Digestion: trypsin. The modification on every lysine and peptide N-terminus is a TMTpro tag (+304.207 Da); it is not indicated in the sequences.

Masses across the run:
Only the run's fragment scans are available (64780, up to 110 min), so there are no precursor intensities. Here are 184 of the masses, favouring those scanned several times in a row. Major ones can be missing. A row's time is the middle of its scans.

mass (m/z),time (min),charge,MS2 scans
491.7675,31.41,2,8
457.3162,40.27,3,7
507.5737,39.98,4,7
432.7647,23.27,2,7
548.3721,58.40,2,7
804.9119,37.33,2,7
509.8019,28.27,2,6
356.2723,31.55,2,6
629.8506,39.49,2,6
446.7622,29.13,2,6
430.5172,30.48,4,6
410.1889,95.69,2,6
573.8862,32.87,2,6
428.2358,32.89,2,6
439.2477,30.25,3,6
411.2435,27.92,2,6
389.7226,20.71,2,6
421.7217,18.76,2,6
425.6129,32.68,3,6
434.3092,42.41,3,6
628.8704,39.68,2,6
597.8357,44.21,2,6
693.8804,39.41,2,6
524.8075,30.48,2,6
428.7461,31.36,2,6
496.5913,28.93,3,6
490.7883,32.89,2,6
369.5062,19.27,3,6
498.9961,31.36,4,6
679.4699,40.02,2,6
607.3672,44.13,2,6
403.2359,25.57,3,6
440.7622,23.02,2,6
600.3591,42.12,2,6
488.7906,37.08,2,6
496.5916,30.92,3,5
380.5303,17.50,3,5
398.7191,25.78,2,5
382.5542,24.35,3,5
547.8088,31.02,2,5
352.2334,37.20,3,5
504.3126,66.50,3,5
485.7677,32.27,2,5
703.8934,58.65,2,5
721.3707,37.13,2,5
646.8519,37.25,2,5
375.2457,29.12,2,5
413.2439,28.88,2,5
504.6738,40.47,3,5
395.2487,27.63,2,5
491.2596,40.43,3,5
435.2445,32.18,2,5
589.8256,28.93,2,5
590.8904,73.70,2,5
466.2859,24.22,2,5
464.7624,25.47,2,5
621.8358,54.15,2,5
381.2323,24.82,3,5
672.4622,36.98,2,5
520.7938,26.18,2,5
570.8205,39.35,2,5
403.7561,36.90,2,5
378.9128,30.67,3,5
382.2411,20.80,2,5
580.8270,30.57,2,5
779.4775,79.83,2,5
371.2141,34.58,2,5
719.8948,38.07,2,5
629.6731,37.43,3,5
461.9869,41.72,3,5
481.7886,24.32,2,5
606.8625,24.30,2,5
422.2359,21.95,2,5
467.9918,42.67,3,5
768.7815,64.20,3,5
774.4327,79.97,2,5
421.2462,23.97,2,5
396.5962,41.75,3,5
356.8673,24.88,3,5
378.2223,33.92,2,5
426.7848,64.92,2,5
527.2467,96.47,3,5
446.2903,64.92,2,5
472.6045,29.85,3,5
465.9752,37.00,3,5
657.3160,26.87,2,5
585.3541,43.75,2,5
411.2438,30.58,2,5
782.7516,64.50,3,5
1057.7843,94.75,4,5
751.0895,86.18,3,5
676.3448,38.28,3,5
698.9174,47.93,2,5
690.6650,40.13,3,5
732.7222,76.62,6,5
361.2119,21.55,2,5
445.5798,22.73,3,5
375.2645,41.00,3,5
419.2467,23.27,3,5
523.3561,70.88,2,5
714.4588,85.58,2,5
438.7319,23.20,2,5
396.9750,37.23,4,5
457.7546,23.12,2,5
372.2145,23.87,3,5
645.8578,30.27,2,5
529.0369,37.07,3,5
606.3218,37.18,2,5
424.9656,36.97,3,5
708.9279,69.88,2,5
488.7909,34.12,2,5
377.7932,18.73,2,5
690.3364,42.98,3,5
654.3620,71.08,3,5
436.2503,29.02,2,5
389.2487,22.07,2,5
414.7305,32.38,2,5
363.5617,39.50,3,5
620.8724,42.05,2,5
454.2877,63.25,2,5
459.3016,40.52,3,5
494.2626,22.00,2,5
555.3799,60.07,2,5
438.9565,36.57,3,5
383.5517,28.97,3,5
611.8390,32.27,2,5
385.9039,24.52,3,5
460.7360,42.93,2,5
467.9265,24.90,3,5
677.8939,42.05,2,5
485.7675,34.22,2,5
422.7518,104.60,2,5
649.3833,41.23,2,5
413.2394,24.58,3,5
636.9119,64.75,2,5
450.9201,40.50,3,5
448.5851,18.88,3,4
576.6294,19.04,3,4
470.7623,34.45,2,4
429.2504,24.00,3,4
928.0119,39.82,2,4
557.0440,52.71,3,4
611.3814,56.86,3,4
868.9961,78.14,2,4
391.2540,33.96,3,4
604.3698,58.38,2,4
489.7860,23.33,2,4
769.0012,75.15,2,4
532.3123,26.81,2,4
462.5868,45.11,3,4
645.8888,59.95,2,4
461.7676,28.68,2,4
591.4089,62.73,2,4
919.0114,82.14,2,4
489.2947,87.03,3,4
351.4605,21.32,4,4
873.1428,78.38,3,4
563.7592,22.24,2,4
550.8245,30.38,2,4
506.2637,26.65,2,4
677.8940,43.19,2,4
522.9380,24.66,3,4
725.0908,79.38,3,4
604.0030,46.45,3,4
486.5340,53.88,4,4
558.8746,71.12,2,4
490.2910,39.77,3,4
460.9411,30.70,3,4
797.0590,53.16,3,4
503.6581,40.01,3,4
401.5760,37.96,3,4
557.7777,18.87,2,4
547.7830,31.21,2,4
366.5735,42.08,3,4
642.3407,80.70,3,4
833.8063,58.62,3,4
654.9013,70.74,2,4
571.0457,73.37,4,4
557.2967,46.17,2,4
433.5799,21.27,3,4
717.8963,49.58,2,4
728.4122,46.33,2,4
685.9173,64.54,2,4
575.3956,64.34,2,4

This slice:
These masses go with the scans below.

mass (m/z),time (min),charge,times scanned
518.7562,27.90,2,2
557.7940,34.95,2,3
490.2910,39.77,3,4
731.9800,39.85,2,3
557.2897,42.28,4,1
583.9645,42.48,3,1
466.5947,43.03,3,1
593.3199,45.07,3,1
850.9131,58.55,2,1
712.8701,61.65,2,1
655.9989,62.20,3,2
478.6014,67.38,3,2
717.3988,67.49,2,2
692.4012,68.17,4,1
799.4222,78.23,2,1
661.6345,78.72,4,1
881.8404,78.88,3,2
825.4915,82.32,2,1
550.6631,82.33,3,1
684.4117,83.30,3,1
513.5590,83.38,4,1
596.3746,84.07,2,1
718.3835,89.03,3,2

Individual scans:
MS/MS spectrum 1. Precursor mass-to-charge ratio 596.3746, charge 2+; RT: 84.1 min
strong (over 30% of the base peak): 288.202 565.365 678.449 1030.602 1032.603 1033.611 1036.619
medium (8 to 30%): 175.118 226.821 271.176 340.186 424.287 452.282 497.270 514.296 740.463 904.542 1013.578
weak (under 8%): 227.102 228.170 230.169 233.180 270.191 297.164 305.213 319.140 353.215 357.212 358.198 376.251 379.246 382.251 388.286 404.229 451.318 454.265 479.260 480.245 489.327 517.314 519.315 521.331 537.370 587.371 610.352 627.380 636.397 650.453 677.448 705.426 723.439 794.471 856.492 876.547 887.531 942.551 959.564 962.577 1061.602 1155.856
ID: FILPELR (0.95)
Matched peaks:
175.118 → y1 +R
288.202 → y2 +L
514.296 → y4 +PE
627.380 → y5 +L
740.463 → y6 +I
452.282 → b1 +F
565.365 → b2 +I
678.449 → b3 +L
904.542 → b5 +PE
270.191 → y2-H2O
271.176 → y2-NH3
497.270 → y4-NH3
610.352 → y5-NH3
723.439 → y6-NH3
424.287 → a1
537.370 → a2
650.453 → a3
876.547 → a5
587.371 → prec-H2O²⁺
227.102 → PE internal
340.186 → LPE internal
305.213 → tag ion

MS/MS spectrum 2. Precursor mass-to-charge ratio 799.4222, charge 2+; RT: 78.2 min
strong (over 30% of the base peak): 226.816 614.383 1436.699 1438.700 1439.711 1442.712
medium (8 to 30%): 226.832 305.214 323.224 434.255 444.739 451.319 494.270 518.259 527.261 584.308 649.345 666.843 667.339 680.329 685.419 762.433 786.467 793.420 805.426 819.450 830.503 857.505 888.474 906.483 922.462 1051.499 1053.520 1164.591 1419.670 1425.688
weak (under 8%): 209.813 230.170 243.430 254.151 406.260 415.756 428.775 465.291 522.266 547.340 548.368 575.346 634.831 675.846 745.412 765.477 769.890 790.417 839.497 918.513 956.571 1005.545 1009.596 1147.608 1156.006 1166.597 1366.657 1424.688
ID: Q[Deamidated]IEEISAAFER (0.99)
Matched peaks:
522.266 → y4
680.329 → y6 +SA
793.420 → y7 +I
922.462 → y8 +E
1051.499 → y9 +E
1164.591 → y10 +I
434.255 → b1 +Q[Deamidated]
547.340 → b2 +I
805.426 → b4 +EE
918.513 → b5 +I
1005.545 → b6 +S
1147.608 → b8 +AA
406.260 → a1
790.417 → prec-H2O²⁺
305.214 → tag ion

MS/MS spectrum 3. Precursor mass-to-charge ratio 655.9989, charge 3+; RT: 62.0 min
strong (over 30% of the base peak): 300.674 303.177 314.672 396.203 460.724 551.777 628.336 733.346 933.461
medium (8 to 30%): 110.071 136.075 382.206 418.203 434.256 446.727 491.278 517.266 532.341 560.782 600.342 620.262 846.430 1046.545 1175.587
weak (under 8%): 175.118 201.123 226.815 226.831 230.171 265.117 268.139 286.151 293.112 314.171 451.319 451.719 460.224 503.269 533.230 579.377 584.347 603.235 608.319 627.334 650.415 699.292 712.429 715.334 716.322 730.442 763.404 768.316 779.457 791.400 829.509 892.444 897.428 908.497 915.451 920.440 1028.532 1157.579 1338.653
ID: EGHYEISLLSDDGAR (0.99)
Matched peaks:
175.118 → y1 +R
303.177 → y3 +GA
418.203 → y4 +D
533.230 → y5 +D
620.262 → y6 +S
733.346 → y7 +L
846.430 → y8 +L
933.461 → y9 +S
1046.545 → y10 +I
1175.587 → y11 +E
1338.653 → y12 +Y
434.256 → b1 +E
491.278 → b2 +G
628.336 → b3 +H
314.672 → b3²⁺
791.400 → b4 +Y
396.203 → b4²⁺
920.440 → b5 +E
460.724 → b5²⁺
517.266 → b6²⁺ +I
560.782 → b7²⁺ +S
286.151 → y3-NH3
603.235 → y6-NH3
715.334 → y7-H2O
716.322 → y7-NH3
915.451 → y9-H2O
1028.532 → y10-H2O
1157.579 → y11-H2O
451.719 → b5-H2O²⁺
551.777 → b7-H2O²⁺
608.319 → b8-H2O²⁺
600.342 → a3
763.404 → a4
892.444 → a5
201.123 → IS internal
265.117 → YE-CO internal
293.112 → YE internal
110.071 → imm. H
136.075 → imm. Y
Likely co-fragmented peptide: AGVPTVPGSDGGVESVEEAQK, 4+, precursor 656.10. Ions: y1 451.319, b3 532.341, y2 579.377, y3 650.415, b5 730.442, y4 779.457, b6 829.509, y5 908.497

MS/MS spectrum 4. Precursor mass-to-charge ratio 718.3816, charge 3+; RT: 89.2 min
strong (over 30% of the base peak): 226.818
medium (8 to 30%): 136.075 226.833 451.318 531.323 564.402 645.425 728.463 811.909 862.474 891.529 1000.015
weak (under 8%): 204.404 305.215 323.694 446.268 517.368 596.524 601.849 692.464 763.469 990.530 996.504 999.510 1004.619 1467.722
ID: none found

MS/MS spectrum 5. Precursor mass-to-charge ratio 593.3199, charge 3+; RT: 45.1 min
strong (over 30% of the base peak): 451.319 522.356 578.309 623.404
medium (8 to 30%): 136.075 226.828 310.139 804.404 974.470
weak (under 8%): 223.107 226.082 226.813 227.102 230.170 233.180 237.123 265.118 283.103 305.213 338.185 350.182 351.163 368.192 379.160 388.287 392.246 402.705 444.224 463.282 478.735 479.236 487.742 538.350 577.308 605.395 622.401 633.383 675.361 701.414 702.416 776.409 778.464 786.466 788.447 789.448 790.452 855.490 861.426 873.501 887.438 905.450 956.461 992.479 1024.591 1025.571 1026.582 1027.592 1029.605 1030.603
ID: SADPETSYTAK (0.99)
Matched peaks:
451.319 → y1 +K
522.356 → y2 +A
623.404 → y3 +T
786.466 → y4 +Y
873.501 → y5 +S
392.246 → b1 +S
463.282 → b2 +A
578.309 → b3 +D
675.361 → b4 +P
804.404 → b5 +E
905.450 → b6 +T
992.479 → b7 +S
605.395 → y3-H2O
855.490 → y5-H2O
887.438 → b6-H2O
974.470 → b7-H2O
776.409 → a5
227.102 → PE internal
237.123 → YT-CO internal
265.118 → YT internal
136.075 → imm. Y
305.213 → tag ion

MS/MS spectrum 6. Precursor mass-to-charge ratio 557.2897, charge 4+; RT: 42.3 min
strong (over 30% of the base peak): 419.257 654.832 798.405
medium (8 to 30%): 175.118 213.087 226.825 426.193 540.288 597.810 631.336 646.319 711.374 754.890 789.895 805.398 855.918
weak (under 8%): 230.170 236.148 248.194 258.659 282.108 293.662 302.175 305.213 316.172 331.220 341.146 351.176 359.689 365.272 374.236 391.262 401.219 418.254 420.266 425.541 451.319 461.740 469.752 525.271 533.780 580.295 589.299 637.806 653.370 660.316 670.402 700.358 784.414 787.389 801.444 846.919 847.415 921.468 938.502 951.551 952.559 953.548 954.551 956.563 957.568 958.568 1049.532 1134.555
ID: NPDSSLNQQHMLPERR (0.99)
Matched peaks:
175.118 → y1 +R
331.220 → y2 +R
670.402 → y5 +LPE
801.444 → y6 +M
401.219 → y6²⁺
938.502 → y7 +H
469.752 → y7²⁺
533.780 → y8²⁺ +Q
597.810 → y9²⁺ +Q
654.832 → y10²⁺ +N
711.374 → y11²⁺ +L
754.890 → y12²⁺ +S
798.405 → y13²⁺ +S
855.918 → y14²⁺ +D
419.257 → b1 +N
631.336 → b3 +PD
805.398 → b5 +SS
540.288 → y4-NH3
653.370 → y5-NH3
784.414 → y6-NH3
921.468 → y7-NH3
1049.532 → y8-NH3
525.271 → y8-NH3²⁺
589.299 → y9-NH3²⁺
646.319 → y10-NH3²⁺
789.895 → y13-NH3²⁺
846.919 → y14-H2O²⁺
700.358 → b4-H2O
787.389 → b5-H2O
391.262 → a1
213.087 → PD internal
305.213 → tag ion
847.415 → y14-H2O²⁺ iso1

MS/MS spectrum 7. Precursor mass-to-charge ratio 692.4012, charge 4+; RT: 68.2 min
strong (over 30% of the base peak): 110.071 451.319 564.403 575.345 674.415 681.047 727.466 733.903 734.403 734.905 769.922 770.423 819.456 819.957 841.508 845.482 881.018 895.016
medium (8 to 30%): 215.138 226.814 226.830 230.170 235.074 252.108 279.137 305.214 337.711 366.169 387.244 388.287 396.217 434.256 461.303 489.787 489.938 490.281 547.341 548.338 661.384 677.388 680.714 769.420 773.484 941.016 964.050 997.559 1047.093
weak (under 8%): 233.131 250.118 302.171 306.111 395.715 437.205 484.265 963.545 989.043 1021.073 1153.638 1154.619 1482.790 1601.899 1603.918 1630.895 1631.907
ID: GVNVVLTTGRPYAGVHNYLK (0.99)
Matched peaks:
451.319 → y1 +K
564.403 → y2 +L
727.466 → y3 +Y
841.508 → y4 +N
489.787 → y5²⁺ +H
941.016 → y14²⁺
997.559 → y15²⁺ +L
1047.093 → y16²⁺ +V
1153.638 → y18²⁺ +NV
461.303 → b2 +GV
575.345 → b3 +N
674.415 → b4 +V
773.484 → b5 +V
845.482 → b14²⁺
895.016 → b15²⁺ +V
963.545 → b16²⁺ +H
680.714 → b17³⁺ +N
989.043 → y15-NH3²⁺
215.138 → LT internal
252.108 → HN internal
110.071 → imm. H
305.214 → tag ion
681.047 → b17³⁺ iso1
964.050 → b16²⁺ iso1

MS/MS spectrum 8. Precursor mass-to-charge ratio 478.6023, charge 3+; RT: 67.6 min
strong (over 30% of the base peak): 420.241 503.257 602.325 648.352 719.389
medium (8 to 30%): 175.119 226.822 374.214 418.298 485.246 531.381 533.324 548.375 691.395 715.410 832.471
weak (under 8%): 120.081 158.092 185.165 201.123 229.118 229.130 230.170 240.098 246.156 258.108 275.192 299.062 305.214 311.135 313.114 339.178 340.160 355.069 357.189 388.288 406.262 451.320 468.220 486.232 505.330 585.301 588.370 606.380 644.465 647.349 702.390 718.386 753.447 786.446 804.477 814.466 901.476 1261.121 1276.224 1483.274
ID: DIDALVEQAR (0.99)
Matched peaks:
175.119 → y1 +R
246.156 → y2 +A
374.214 → y3 +Q
503.257 → y4 +E
602.325 → y5 +V
715.410 → y6 +L
786.446 → y7 +A
901.476 → y8 +D
420.241 → b1 +D
533.324 → b2 +I
648.352 → b3 +D
719.389 → b4 +A
832.471 → b5 +L
158.092 → y1-NH3
229.130 → y2-NH3
357.189 → y3-NH3
485.246 → y4-H2O
486.232 → y4-NH3
585.301 → y5-NH3
814.466 → b5-H2O
505.330 → a2
691.395 → a4
804.477 → a5
201.123 → ID-CO internal
229.118 → ID internal
240.098 → EQ-H2O internal
258.108 → EQ internal
305.214 → tag ion

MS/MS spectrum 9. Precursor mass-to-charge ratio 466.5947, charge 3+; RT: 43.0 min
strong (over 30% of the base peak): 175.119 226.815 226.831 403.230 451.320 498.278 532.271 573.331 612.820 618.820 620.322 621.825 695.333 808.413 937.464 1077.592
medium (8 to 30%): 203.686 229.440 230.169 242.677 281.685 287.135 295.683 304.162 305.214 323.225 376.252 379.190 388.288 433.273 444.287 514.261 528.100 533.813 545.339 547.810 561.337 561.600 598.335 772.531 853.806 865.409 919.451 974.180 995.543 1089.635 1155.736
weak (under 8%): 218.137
ID: RELYEVER (0.99)
Matched peaks:
175.119 → y1 +R
304.162 → y2 +E
403.230 → y3 +V
532.271 → y4 +E
695.333 → y5 +Y
808.413 → y6 +L
937.464 → y7 +E
295.683 → b2²⁺ +RE
995.543 → b5 +LYE
498.278 → b5²⁺
547.810 → b6²⁺ +V
287.135 → y2-NH3
514.261 → y4-H2O
919.451 → y7-H2O
573.331 → b2-NH3
1077.592 → b6-NH3
305.214 → tag ion

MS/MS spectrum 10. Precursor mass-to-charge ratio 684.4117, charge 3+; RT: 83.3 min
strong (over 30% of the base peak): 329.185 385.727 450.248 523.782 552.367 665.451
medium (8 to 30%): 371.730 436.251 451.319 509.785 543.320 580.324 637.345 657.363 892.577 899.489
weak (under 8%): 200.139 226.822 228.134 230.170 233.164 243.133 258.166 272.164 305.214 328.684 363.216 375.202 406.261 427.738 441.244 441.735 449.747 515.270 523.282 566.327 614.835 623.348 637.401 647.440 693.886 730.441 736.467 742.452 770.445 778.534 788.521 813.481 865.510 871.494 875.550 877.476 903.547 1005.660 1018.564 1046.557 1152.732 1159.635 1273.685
ID: THNLEFINILTK (0.99)
Matched peaks:
451.319 → y1 +K
552.367 → y2 +T
665.451 → y3 +L
778.534 → y4 +I
892.577 → y5 +N
1005.660 → y6 +I
1152.732 → y7 +F
406.261 → b1 +T
543.320 → b2 +H
272.164 → b2²⁺
657.363 → b3 +N
329.185 → b3²⁺
770.445 → b4 +L
385.727 → b4²⁺
899.489 → b5 +E
450.248 → b5²⁺
1046.557 → b6 +F
523.782 → b6²⁺
1159.635 → b7 +I
580.324 → b7²⁺
1273.685 → b8 +N
637.345 → b8²⁺
693.886 → b9²⁺ +I
647.440 → y3-H2O
875.550 → y5-NH3
441.244 → b5-H2O²⁺
441.735 → b5-NH3²⁺
515.270 → b6-NH3²⁺
742.452 → a4
871.494 → a5
1018.564 → a6
200.139 → NL-CO internal
228.134 → NL internal
243.133 → LE internal
375.202 → FIN internal
305.214 → tag ion
Likely co-fragmented peptide: SPIAGM[Oxidation]PVLEVWK, 3+, precursor 684.40. Ions: y2 637.401, b5 730.441, y3 736.467, y4 865.510, b6 877.476

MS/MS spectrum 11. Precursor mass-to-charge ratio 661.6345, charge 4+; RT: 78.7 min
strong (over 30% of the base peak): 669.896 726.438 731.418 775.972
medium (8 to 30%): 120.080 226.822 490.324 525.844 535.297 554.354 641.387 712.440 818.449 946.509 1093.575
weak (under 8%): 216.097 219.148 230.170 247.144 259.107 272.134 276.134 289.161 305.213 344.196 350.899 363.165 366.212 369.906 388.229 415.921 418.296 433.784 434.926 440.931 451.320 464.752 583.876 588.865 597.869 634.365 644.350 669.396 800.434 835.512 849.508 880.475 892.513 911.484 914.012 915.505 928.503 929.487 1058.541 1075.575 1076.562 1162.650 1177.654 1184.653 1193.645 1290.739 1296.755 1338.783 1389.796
ID: KELAGSSGLVFQSPVFVNR (0.99)
Matched peaks:
289.161 → y2 +NR
388.229 → y3 +V
535.297 → y4 +F
634.365 → y5 +V
731.418 → y6 +P
366.212 → y6²⁺
818.449 → y7 +S
946.509 → y8 +Q
1093.575 → y9 +F
433.784 → b2²⁺ +KE
490.324 → b3²⁺ +L
525.844 → b4²⁺ +A
554.354 → b5²⁺ +G
597.869 → b6²⁺ +S
641.387 → b7²⁺ +S
1338.783 → b8 +G
669.896 → b8²⁺
726.438 → b9²⁺ +L
775.972 → b10²⁺ +V
849.508 → b11²⁺ +F
272.134 → y2-NH3
800.434 → y7-H2O
928.503 → y8-H2O
929.487 → y8-NH3
464.752 → y8-H2O²⁺
1075.575 → y9-H2O
880.475 → y17-H2O²⁺
588.865 → b6-H2O²⁺
216.097 → QS internal
219.148 → VF-CO internal
247.144 → VF internal
276.134 → FQ internal
344.196 → PVF internal
363.165 → FQS internal
120.080 → imm. F
305.213 → tag ion

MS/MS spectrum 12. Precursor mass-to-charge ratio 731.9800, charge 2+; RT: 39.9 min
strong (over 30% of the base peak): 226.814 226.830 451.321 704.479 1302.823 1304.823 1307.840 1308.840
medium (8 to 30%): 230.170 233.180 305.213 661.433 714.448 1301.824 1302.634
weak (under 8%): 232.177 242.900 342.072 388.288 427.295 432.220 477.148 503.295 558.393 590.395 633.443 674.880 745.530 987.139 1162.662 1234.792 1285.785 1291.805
ID: unidentified

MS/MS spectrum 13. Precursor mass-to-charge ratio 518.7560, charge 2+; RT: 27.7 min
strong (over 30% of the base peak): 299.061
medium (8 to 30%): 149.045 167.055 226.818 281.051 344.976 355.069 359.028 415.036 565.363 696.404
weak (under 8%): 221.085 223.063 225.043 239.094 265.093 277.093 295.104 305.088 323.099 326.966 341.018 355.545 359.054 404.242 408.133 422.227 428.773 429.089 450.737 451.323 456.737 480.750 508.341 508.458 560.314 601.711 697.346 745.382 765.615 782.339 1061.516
ID: no reliable match

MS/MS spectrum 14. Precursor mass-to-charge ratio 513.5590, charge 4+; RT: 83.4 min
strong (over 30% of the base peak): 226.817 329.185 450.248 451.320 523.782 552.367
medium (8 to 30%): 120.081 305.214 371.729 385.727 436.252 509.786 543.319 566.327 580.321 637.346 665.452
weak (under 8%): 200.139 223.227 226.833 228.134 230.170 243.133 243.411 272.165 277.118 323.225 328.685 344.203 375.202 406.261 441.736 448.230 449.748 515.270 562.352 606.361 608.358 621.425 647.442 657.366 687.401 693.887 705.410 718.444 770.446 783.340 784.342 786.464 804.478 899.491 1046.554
The same neutral mass as scan 10, in a different charge state and at about the same time. Recurring here: scan 10's b6, b6²⁺, b7²⁺, b8²⁺, b9²⁺, y1, y2 and y3.
ID: THNLEFINILTK (0.99)
Matched peaks:
451.320 → y1 +K
552.367 → y2 +T
665.452 → y3 +L
406.261 → b1 +T
543.319 → b2 +H
272.165 → b2²⁺
657.366 → b3 +N
329.185 → b3²⁺
770.446 → b4 +L
385.727 → b4²⁺
899.491 → b5 +E
450.248 → b5²⁺
1046.554 → b6 +F
523.782 → b6²⁺
580.321 → b7²⁺ +I
637.346 → b8²⁺ +N
693.887 → b9²⁺ +I
647.442 → y3-H2O
441.736 → b5-NH3²⁺
515.270 → b6-NH3²⁺
200.139 → NL-CO internal
228.134 → NL internal
243.133 → LE internal
277.118 → EF internal
375.202 → FIN internal
120.081 → imm. F
305.214 → tag ion

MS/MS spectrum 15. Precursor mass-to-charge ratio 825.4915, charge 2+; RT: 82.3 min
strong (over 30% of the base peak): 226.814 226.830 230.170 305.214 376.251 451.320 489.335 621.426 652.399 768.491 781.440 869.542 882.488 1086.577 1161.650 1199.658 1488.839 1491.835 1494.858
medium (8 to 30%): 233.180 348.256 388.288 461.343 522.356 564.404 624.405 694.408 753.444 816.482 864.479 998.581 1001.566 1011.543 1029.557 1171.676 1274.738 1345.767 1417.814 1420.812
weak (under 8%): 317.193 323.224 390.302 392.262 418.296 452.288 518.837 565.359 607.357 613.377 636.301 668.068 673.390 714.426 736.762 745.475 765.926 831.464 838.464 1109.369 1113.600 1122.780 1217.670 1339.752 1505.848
ID: ALYETFGLK (0.99)
Matched peaks:
451.320 → y1 +K
564.404 → y2 +L
621.426 → y3 +G
768.491 → y4 +F
869.542 → y5 +T
998.581 → y6 +E
1161.650 → y7 +Y
1274.738 → y8 +L
376.251 → b1 +A
489.335 → b2 +L
652.399 → b3 +Y
781.440 → b4 +E
882.488 → b5 +T
1029.557 → b6 +F
1086.577 → b7 +G
1199.658 → b8 +L
864.479 → b5-H2O
1011.543 → b6-H2O
348.256 → a1
461.343 → a2
624.405 → a3
753.444 → a4
1001.566 → a6
816.482 → prec-H2O²⁺
305.214 → tag ion

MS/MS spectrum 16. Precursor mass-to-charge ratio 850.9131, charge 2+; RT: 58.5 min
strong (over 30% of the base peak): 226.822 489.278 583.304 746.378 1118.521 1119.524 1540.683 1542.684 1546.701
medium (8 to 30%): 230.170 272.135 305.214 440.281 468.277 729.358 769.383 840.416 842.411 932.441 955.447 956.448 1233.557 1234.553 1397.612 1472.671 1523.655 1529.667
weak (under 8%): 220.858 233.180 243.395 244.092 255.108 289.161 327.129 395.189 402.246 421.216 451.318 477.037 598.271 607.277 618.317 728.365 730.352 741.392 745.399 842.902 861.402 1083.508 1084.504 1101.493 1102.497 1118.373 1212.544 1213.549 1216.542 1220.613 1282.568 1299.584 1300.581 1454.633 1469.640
ID: YDWADQESLNR (0.99)
Matched peaks:
289.161 → y2 +NR
402.246 → y3 +L
489.278 → y4 +S
618.317 → y5 +E
746.378 → y6 +Q
861.402 → y7 +D
932.441 → y8 +A
1118.521 → y9 +W
1233.557 → y10 +D
468.277 → b1 +Y
583.304 → b2 +D
769.383 → b3 +W
840.416 → b4 +A
955.447 → b5 +D
1083.508 → b6 +Q
1212.544 → b7 +E
1299.584 → b8 +S
272.135 → y2-NH3
728.365 → y6-H2O
729.358 → y6-NH3
1101.493 → y9-NH3
440.281 → a1
741.392 → a3
244.092 → DQ internal
305.214 → tag ion
956.448 → b5 iso1
1084.504 → b6 iso1
1300.581 → b8 iso1

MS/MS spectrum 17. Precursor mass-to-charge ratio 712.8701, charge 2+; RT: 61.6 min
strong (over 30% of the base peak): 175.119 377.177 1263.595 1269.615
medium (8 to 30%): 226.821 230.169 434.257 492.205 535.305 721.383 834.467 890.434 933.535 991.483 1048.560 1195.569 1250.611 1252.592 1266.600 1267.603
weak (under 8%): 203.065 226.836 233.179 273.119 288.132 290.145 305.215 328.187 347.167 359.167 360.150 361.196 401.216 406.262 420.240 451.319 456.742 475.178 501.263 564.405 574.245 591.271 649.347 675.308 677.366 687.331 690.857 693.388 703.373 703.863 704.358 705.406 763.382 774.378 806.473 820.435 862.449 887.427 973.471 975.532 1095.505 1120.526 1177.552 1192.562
ID: ETWLVDSDR (0.99)
Matched peaks:
175.119 → y1 +R
290.145 → y2 +D
377.177 → y3 +S
492.205 → y4 +D
591.271 → y5 +V
704.358 → y6 +L
890.434 → y7 +W
991.483 → y8 +T
434.257 → b1 +E
535.305 → b2 +T
721.383 → b3 +W
834.467 → b4 +L
933.535 → b5 +V
1048.560 → b6 +D
1250.611 → b8 +SD
273.119 → y2-NH3
359.167 → y3-H2O
360.150 → y3-NH3
475.178 → y4-NH3
574.245 → y5-NH3
687.331 → y6-NH3
973.471 → y8-H2O
703.373 → b3-H2O
406.262 → a1
693.388 → a3
806.473 → a4
703.863 → prec-H2O²⁺
203.065 → DS internal
288.132 → TW internal
328.187 → LVD internal
401.216 → TWL internal
305.215 → tag ion

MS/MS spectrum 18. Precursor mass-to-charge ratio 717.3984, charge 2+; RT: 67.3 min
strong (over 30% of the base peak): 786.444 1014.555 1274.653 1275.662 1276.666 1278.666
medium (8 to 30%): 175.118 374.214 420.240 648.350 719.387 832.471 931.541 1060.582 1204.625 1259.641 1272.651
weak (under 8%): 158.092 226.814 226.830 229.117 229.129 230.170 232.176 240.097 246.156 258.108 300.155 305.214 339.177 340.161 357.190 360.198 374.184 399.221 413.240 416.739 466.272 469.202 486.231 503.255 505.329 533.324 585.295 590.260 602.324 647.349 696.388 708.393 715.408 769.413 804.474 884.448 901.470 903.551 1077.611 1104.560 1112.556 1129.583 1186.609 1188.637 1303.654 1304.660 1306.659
The same neutral mass as scan 8, at another charge and at about the same time. Recurring here: scan 8's y1, y2, y3, y4, y5, y6, y7 and y8.
ID: DIDALVEQAR (0.99)
Matched peaks:
175.118 → y1 +R
246.156 → y2 +A
374.214 → y3 +Q
503.255 → y4 +E
602.324 → y5 +V
715.408 → y6 +L
786.444 → y7 +A
901.470 → y8 +D
1014.555 → y9 +I
420.240 → b1 +D
533.324 → b2 +I
648.350 → b3 +D
719.387 → b4 +A
832.471 → b5 +L
931.541 → b6 +V
1060.582 → b7 +E
1188.637 → b8 +Q
158.092 → y1-NH3
229.129 → y2-NH3
357.190 → y3-NH3
486.231 → y4-NH3
585.295 → y5-NH3
769.413 → y7-NH3
884.448 → y8-NH3
505.329 → a2
804.474 → a5
708.393 → prec-H2O²⁺
229.117 → ID internal
240.097 → EQ-H2O internal
258.108 → EQ internal
300.155 → IDA internal
399.221 → DALV internal
413.240 → IDAL internal
305.214 → tag ion

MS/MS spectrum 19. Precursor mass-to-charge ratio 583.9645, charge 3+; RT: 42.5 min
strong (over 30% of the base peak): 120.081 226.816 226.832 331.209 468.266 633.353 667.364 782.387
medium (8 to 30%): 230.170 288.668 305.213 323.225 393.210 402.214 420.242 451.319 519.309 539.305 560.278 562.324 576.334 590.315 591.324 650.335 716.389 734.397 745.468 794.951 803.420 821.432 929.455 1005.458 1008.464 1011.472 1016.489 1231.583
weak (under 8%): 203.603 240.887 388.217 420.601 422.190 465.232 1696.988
ID: DVGGTSFDQAHGVR (0.99)
Matched peaks:
331.209 → y3 +GVR
468.266 → y4 +H
539.305 → y5 +A
667.364 → y6 +Q
782.387 → y7 +D
929.455 → y8 +F
465.232 → y8²⁺
1016.489 → y9 +S
1231.583 → y12 +GGT
420.242 → b1 +D
519.309 → b2 +V
576.334 → b3 +G
633.353 → b4 +G
734.397 → b5 +T
821.432 → b6 +S
650.335 → y6-NH3
716.389 → b5-H2O
803.420 → b6-H2O
120.081 → imm. F
305.213 → tag ion

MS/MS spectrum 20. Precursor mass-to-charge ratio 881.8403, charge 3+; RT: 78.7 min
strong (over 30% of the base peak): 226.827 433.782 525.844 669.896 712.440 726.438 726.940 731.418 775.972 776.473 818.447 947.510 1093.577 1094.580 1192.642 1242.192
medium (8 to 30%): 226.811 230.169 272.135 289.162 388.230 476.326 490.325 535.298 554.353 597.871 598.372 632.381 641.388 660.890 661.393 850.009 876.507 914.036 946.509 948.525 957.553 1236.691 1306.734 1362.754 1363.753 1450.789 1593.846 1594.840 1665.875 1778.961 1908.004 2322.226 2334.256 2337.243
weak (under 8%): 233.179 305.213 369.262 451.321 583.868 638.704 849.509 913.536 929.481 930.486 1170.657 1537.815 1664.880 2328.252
The same neutral mass as scan 11, at another charge and at about the same time. Shared peaks include that scan's b11²⁺, y2, y3, y4, y6, y7, y8 and y9.
ID: KELAGSSGLVFQSPVFVNR (0.99)
Matched peaks:
289.162 → y2 +NR
388.230 → y3 +V
535.298 → y4 +F
731.418 → y6 +PV
818.447 → y7 +S
946.509 → y8 +Q
1093.577 → y9 +F
1192.642 → y10 +V
1362.754 → y12 +GL
1593.846 → y15 +GSS
1664.880 → y16 +A
369.262 → b1²⁺ +K
433.782 → b2²⁺ +E
490.325 → b3²⁺ +L
525.844 → b4²⁺ +A
554.353 → b5²⁺ +G
597.871 → b6²⁺ +S
641.388 → b7²⁺ +S
669.896 → b8²⁺ +G
726.438 → b9²⁺ +L
775.972 → b10²⁺ +V
849.509 → b11²⁺ +F
913.536 → b12²⁺ +Q
272.135 → y2-NH3
929.481 → y8-NH3
632.381 → b7-H2O²⁺
660.890 → b8-H2O²⁺
305.213 → tag ion
598.372 → b6²⁺ iso1
661.393 → b8-H2O²⁺ iso1
726.940 → b9²⁺ iso1
776.473 → b10²⁺ iso1
947.510 → y8 iso1
1094.580 → y9 iso1

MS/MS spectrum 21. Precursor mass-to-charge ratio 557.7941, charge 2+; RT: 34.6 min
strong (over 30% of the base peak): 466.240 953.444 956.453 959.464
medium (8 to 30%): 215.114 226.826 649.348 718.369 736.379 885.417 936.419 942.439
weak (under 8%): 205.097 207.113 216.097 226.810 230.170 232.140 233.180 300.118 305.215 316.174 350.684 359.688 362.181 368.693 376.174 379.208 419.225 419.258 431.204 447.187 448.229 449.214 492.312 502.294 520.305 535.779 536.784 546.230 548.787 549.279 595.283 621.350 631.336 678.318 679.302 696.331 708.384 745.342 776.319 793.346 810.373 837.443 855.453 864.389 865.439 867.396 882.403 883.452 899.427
ID: NTESFGR (0.99)
Matched peaks:
232.140 → y2 +GR
379.208 → y3 +F
466.240 → y4 +S
595.283 → y5 +E
696.331 → y6 +T
419.258 → b1 +N
520.305 → b2 +T
649.348 → b3 +E
736.379 → b4 +S
883.452 → b5 +F
215.114 → y2-NH3
362.181 → y3-NH3
448.229 → y4-H2O
449.214 → y4-NH3
678.318 → y6-H2O
679.302 → y6-NH3
502.294 → b2-H2O
631.336 → b3-H2O
718.369 → b4-H2O
865.439 → b5-H2O
492.312 → a2
621.350 → a3
708.384 → a4
855.453 → a5
548.787 → prec-H2O²⁺
549.279 → prec-NH3²⁺
305.215 → tag ion

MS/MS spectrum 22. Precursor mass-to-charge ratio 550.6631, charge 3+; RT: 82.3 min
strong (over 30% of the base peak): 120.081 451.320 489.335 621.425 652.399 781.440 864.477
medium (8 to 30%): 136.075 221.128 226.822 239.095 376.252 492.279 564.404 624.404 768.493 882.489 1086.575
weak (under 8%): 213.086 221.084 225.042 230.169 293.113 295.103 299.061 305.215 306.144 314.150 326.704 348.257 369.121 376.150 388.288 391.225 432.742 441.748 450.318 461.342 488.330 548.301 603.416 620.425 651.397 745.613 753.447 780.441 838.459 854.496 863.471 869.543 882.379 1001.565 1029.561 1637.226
The same neutral mass as scan 15, at another charge and at about the same time. The peaks in common include scan 15's b5, b6, b7, y1, y2, y3, y4 and y5.
ID: ALYETFGLK (0.99)
Matched peaks:
451.320 → y1 +K
564.404 → y2 +L
621.425 → y3 +G
768.493 → y4 +F
869.543 → y5 +T
376.252 → b1 +A
489.335 → b2 +L
652.399 → b3 +Y
781.440 → b4 +E
882.489 → b5 +T
1029.561 → b6 +F
1086.575 → b7 +G
603.416 → y3-H2O
864.477 → b5-H2O
348.257 → a1
461.342 → a2
624.404 → a3
753.447 → a4
854.496 → a5
1001.565 → a6
293.113 → YE internal
306.144 → TFG internal
120.081 → imm. F
136.075 → imm. Y
305.215 → tag ion

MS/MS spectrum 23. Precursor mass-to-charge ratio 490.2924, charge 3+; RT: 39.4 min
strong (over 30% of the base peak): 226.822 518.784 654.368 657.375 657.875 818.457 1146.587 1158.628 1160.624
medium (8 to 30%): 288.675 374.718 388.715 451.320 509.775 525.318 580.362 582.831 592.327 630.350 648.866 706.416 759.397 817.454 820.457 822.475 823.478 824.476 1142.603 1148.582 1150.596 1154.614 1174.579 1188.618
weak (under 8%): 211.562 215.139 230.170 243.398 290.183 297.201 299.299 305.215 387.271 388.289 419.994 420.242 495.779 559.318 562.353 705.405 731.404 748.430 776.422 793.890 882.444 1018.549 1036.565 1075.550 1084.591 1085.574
ID: DRAELEK (0.95)
Matched peaks:
451.320 → y1 +K
580.362 → y2 +E
525.318 → y6²⁺
420.242 → b1 +D
288.675 → b2²⁺ +R
776.422 → b4 +AE
388.715 → b4²⁺
1018.549 → b6 +LE
509.775 → b6²⁺
562.353 → y2-H2O
559.318 → b2-NH3
630.350 → b3-NH3
759.397 → b4-NH3
748.430 → a4
305.215 → tag ion

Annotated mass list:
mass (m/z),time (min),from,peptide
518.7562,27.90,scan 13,no label
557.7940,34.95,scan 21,NTESFGR
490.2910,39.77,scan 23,DRAELEK
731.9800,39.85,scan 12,no label
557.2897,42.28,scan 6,NPDSSLNQQHMLPERR
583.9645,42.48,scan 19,DVGGTSFDQAHGVR
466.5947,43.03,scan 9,RELYEVER
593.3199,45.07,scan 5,SADPETSYTAK
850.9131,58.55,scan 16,YDWADQESLNR
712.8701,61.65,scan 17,ETWLVDSDR
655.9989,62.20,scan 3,EGHYEISLLSDDGAR
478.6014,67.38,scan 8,DIDALVEQAR
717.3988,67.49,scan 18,DIDALVEQAR
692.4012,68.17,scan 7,GVNVVLTTGRPYAGVHNYLK
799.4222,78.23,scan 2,Q[Deamidated]IEEISAAFER
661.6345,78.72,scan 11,KELAGSSGLVFQSPVFVNR
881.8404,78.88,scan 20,KELAGSSGLVFQSPVFVNR
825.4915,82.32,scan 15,ALYETFGLK
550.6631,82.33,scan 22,ALYETFGLK
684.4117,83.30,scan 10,THNLEFINILTK
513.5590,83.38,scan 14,THNLEFINILTK
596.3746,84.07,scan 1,FILPELR
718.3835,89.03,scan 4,no label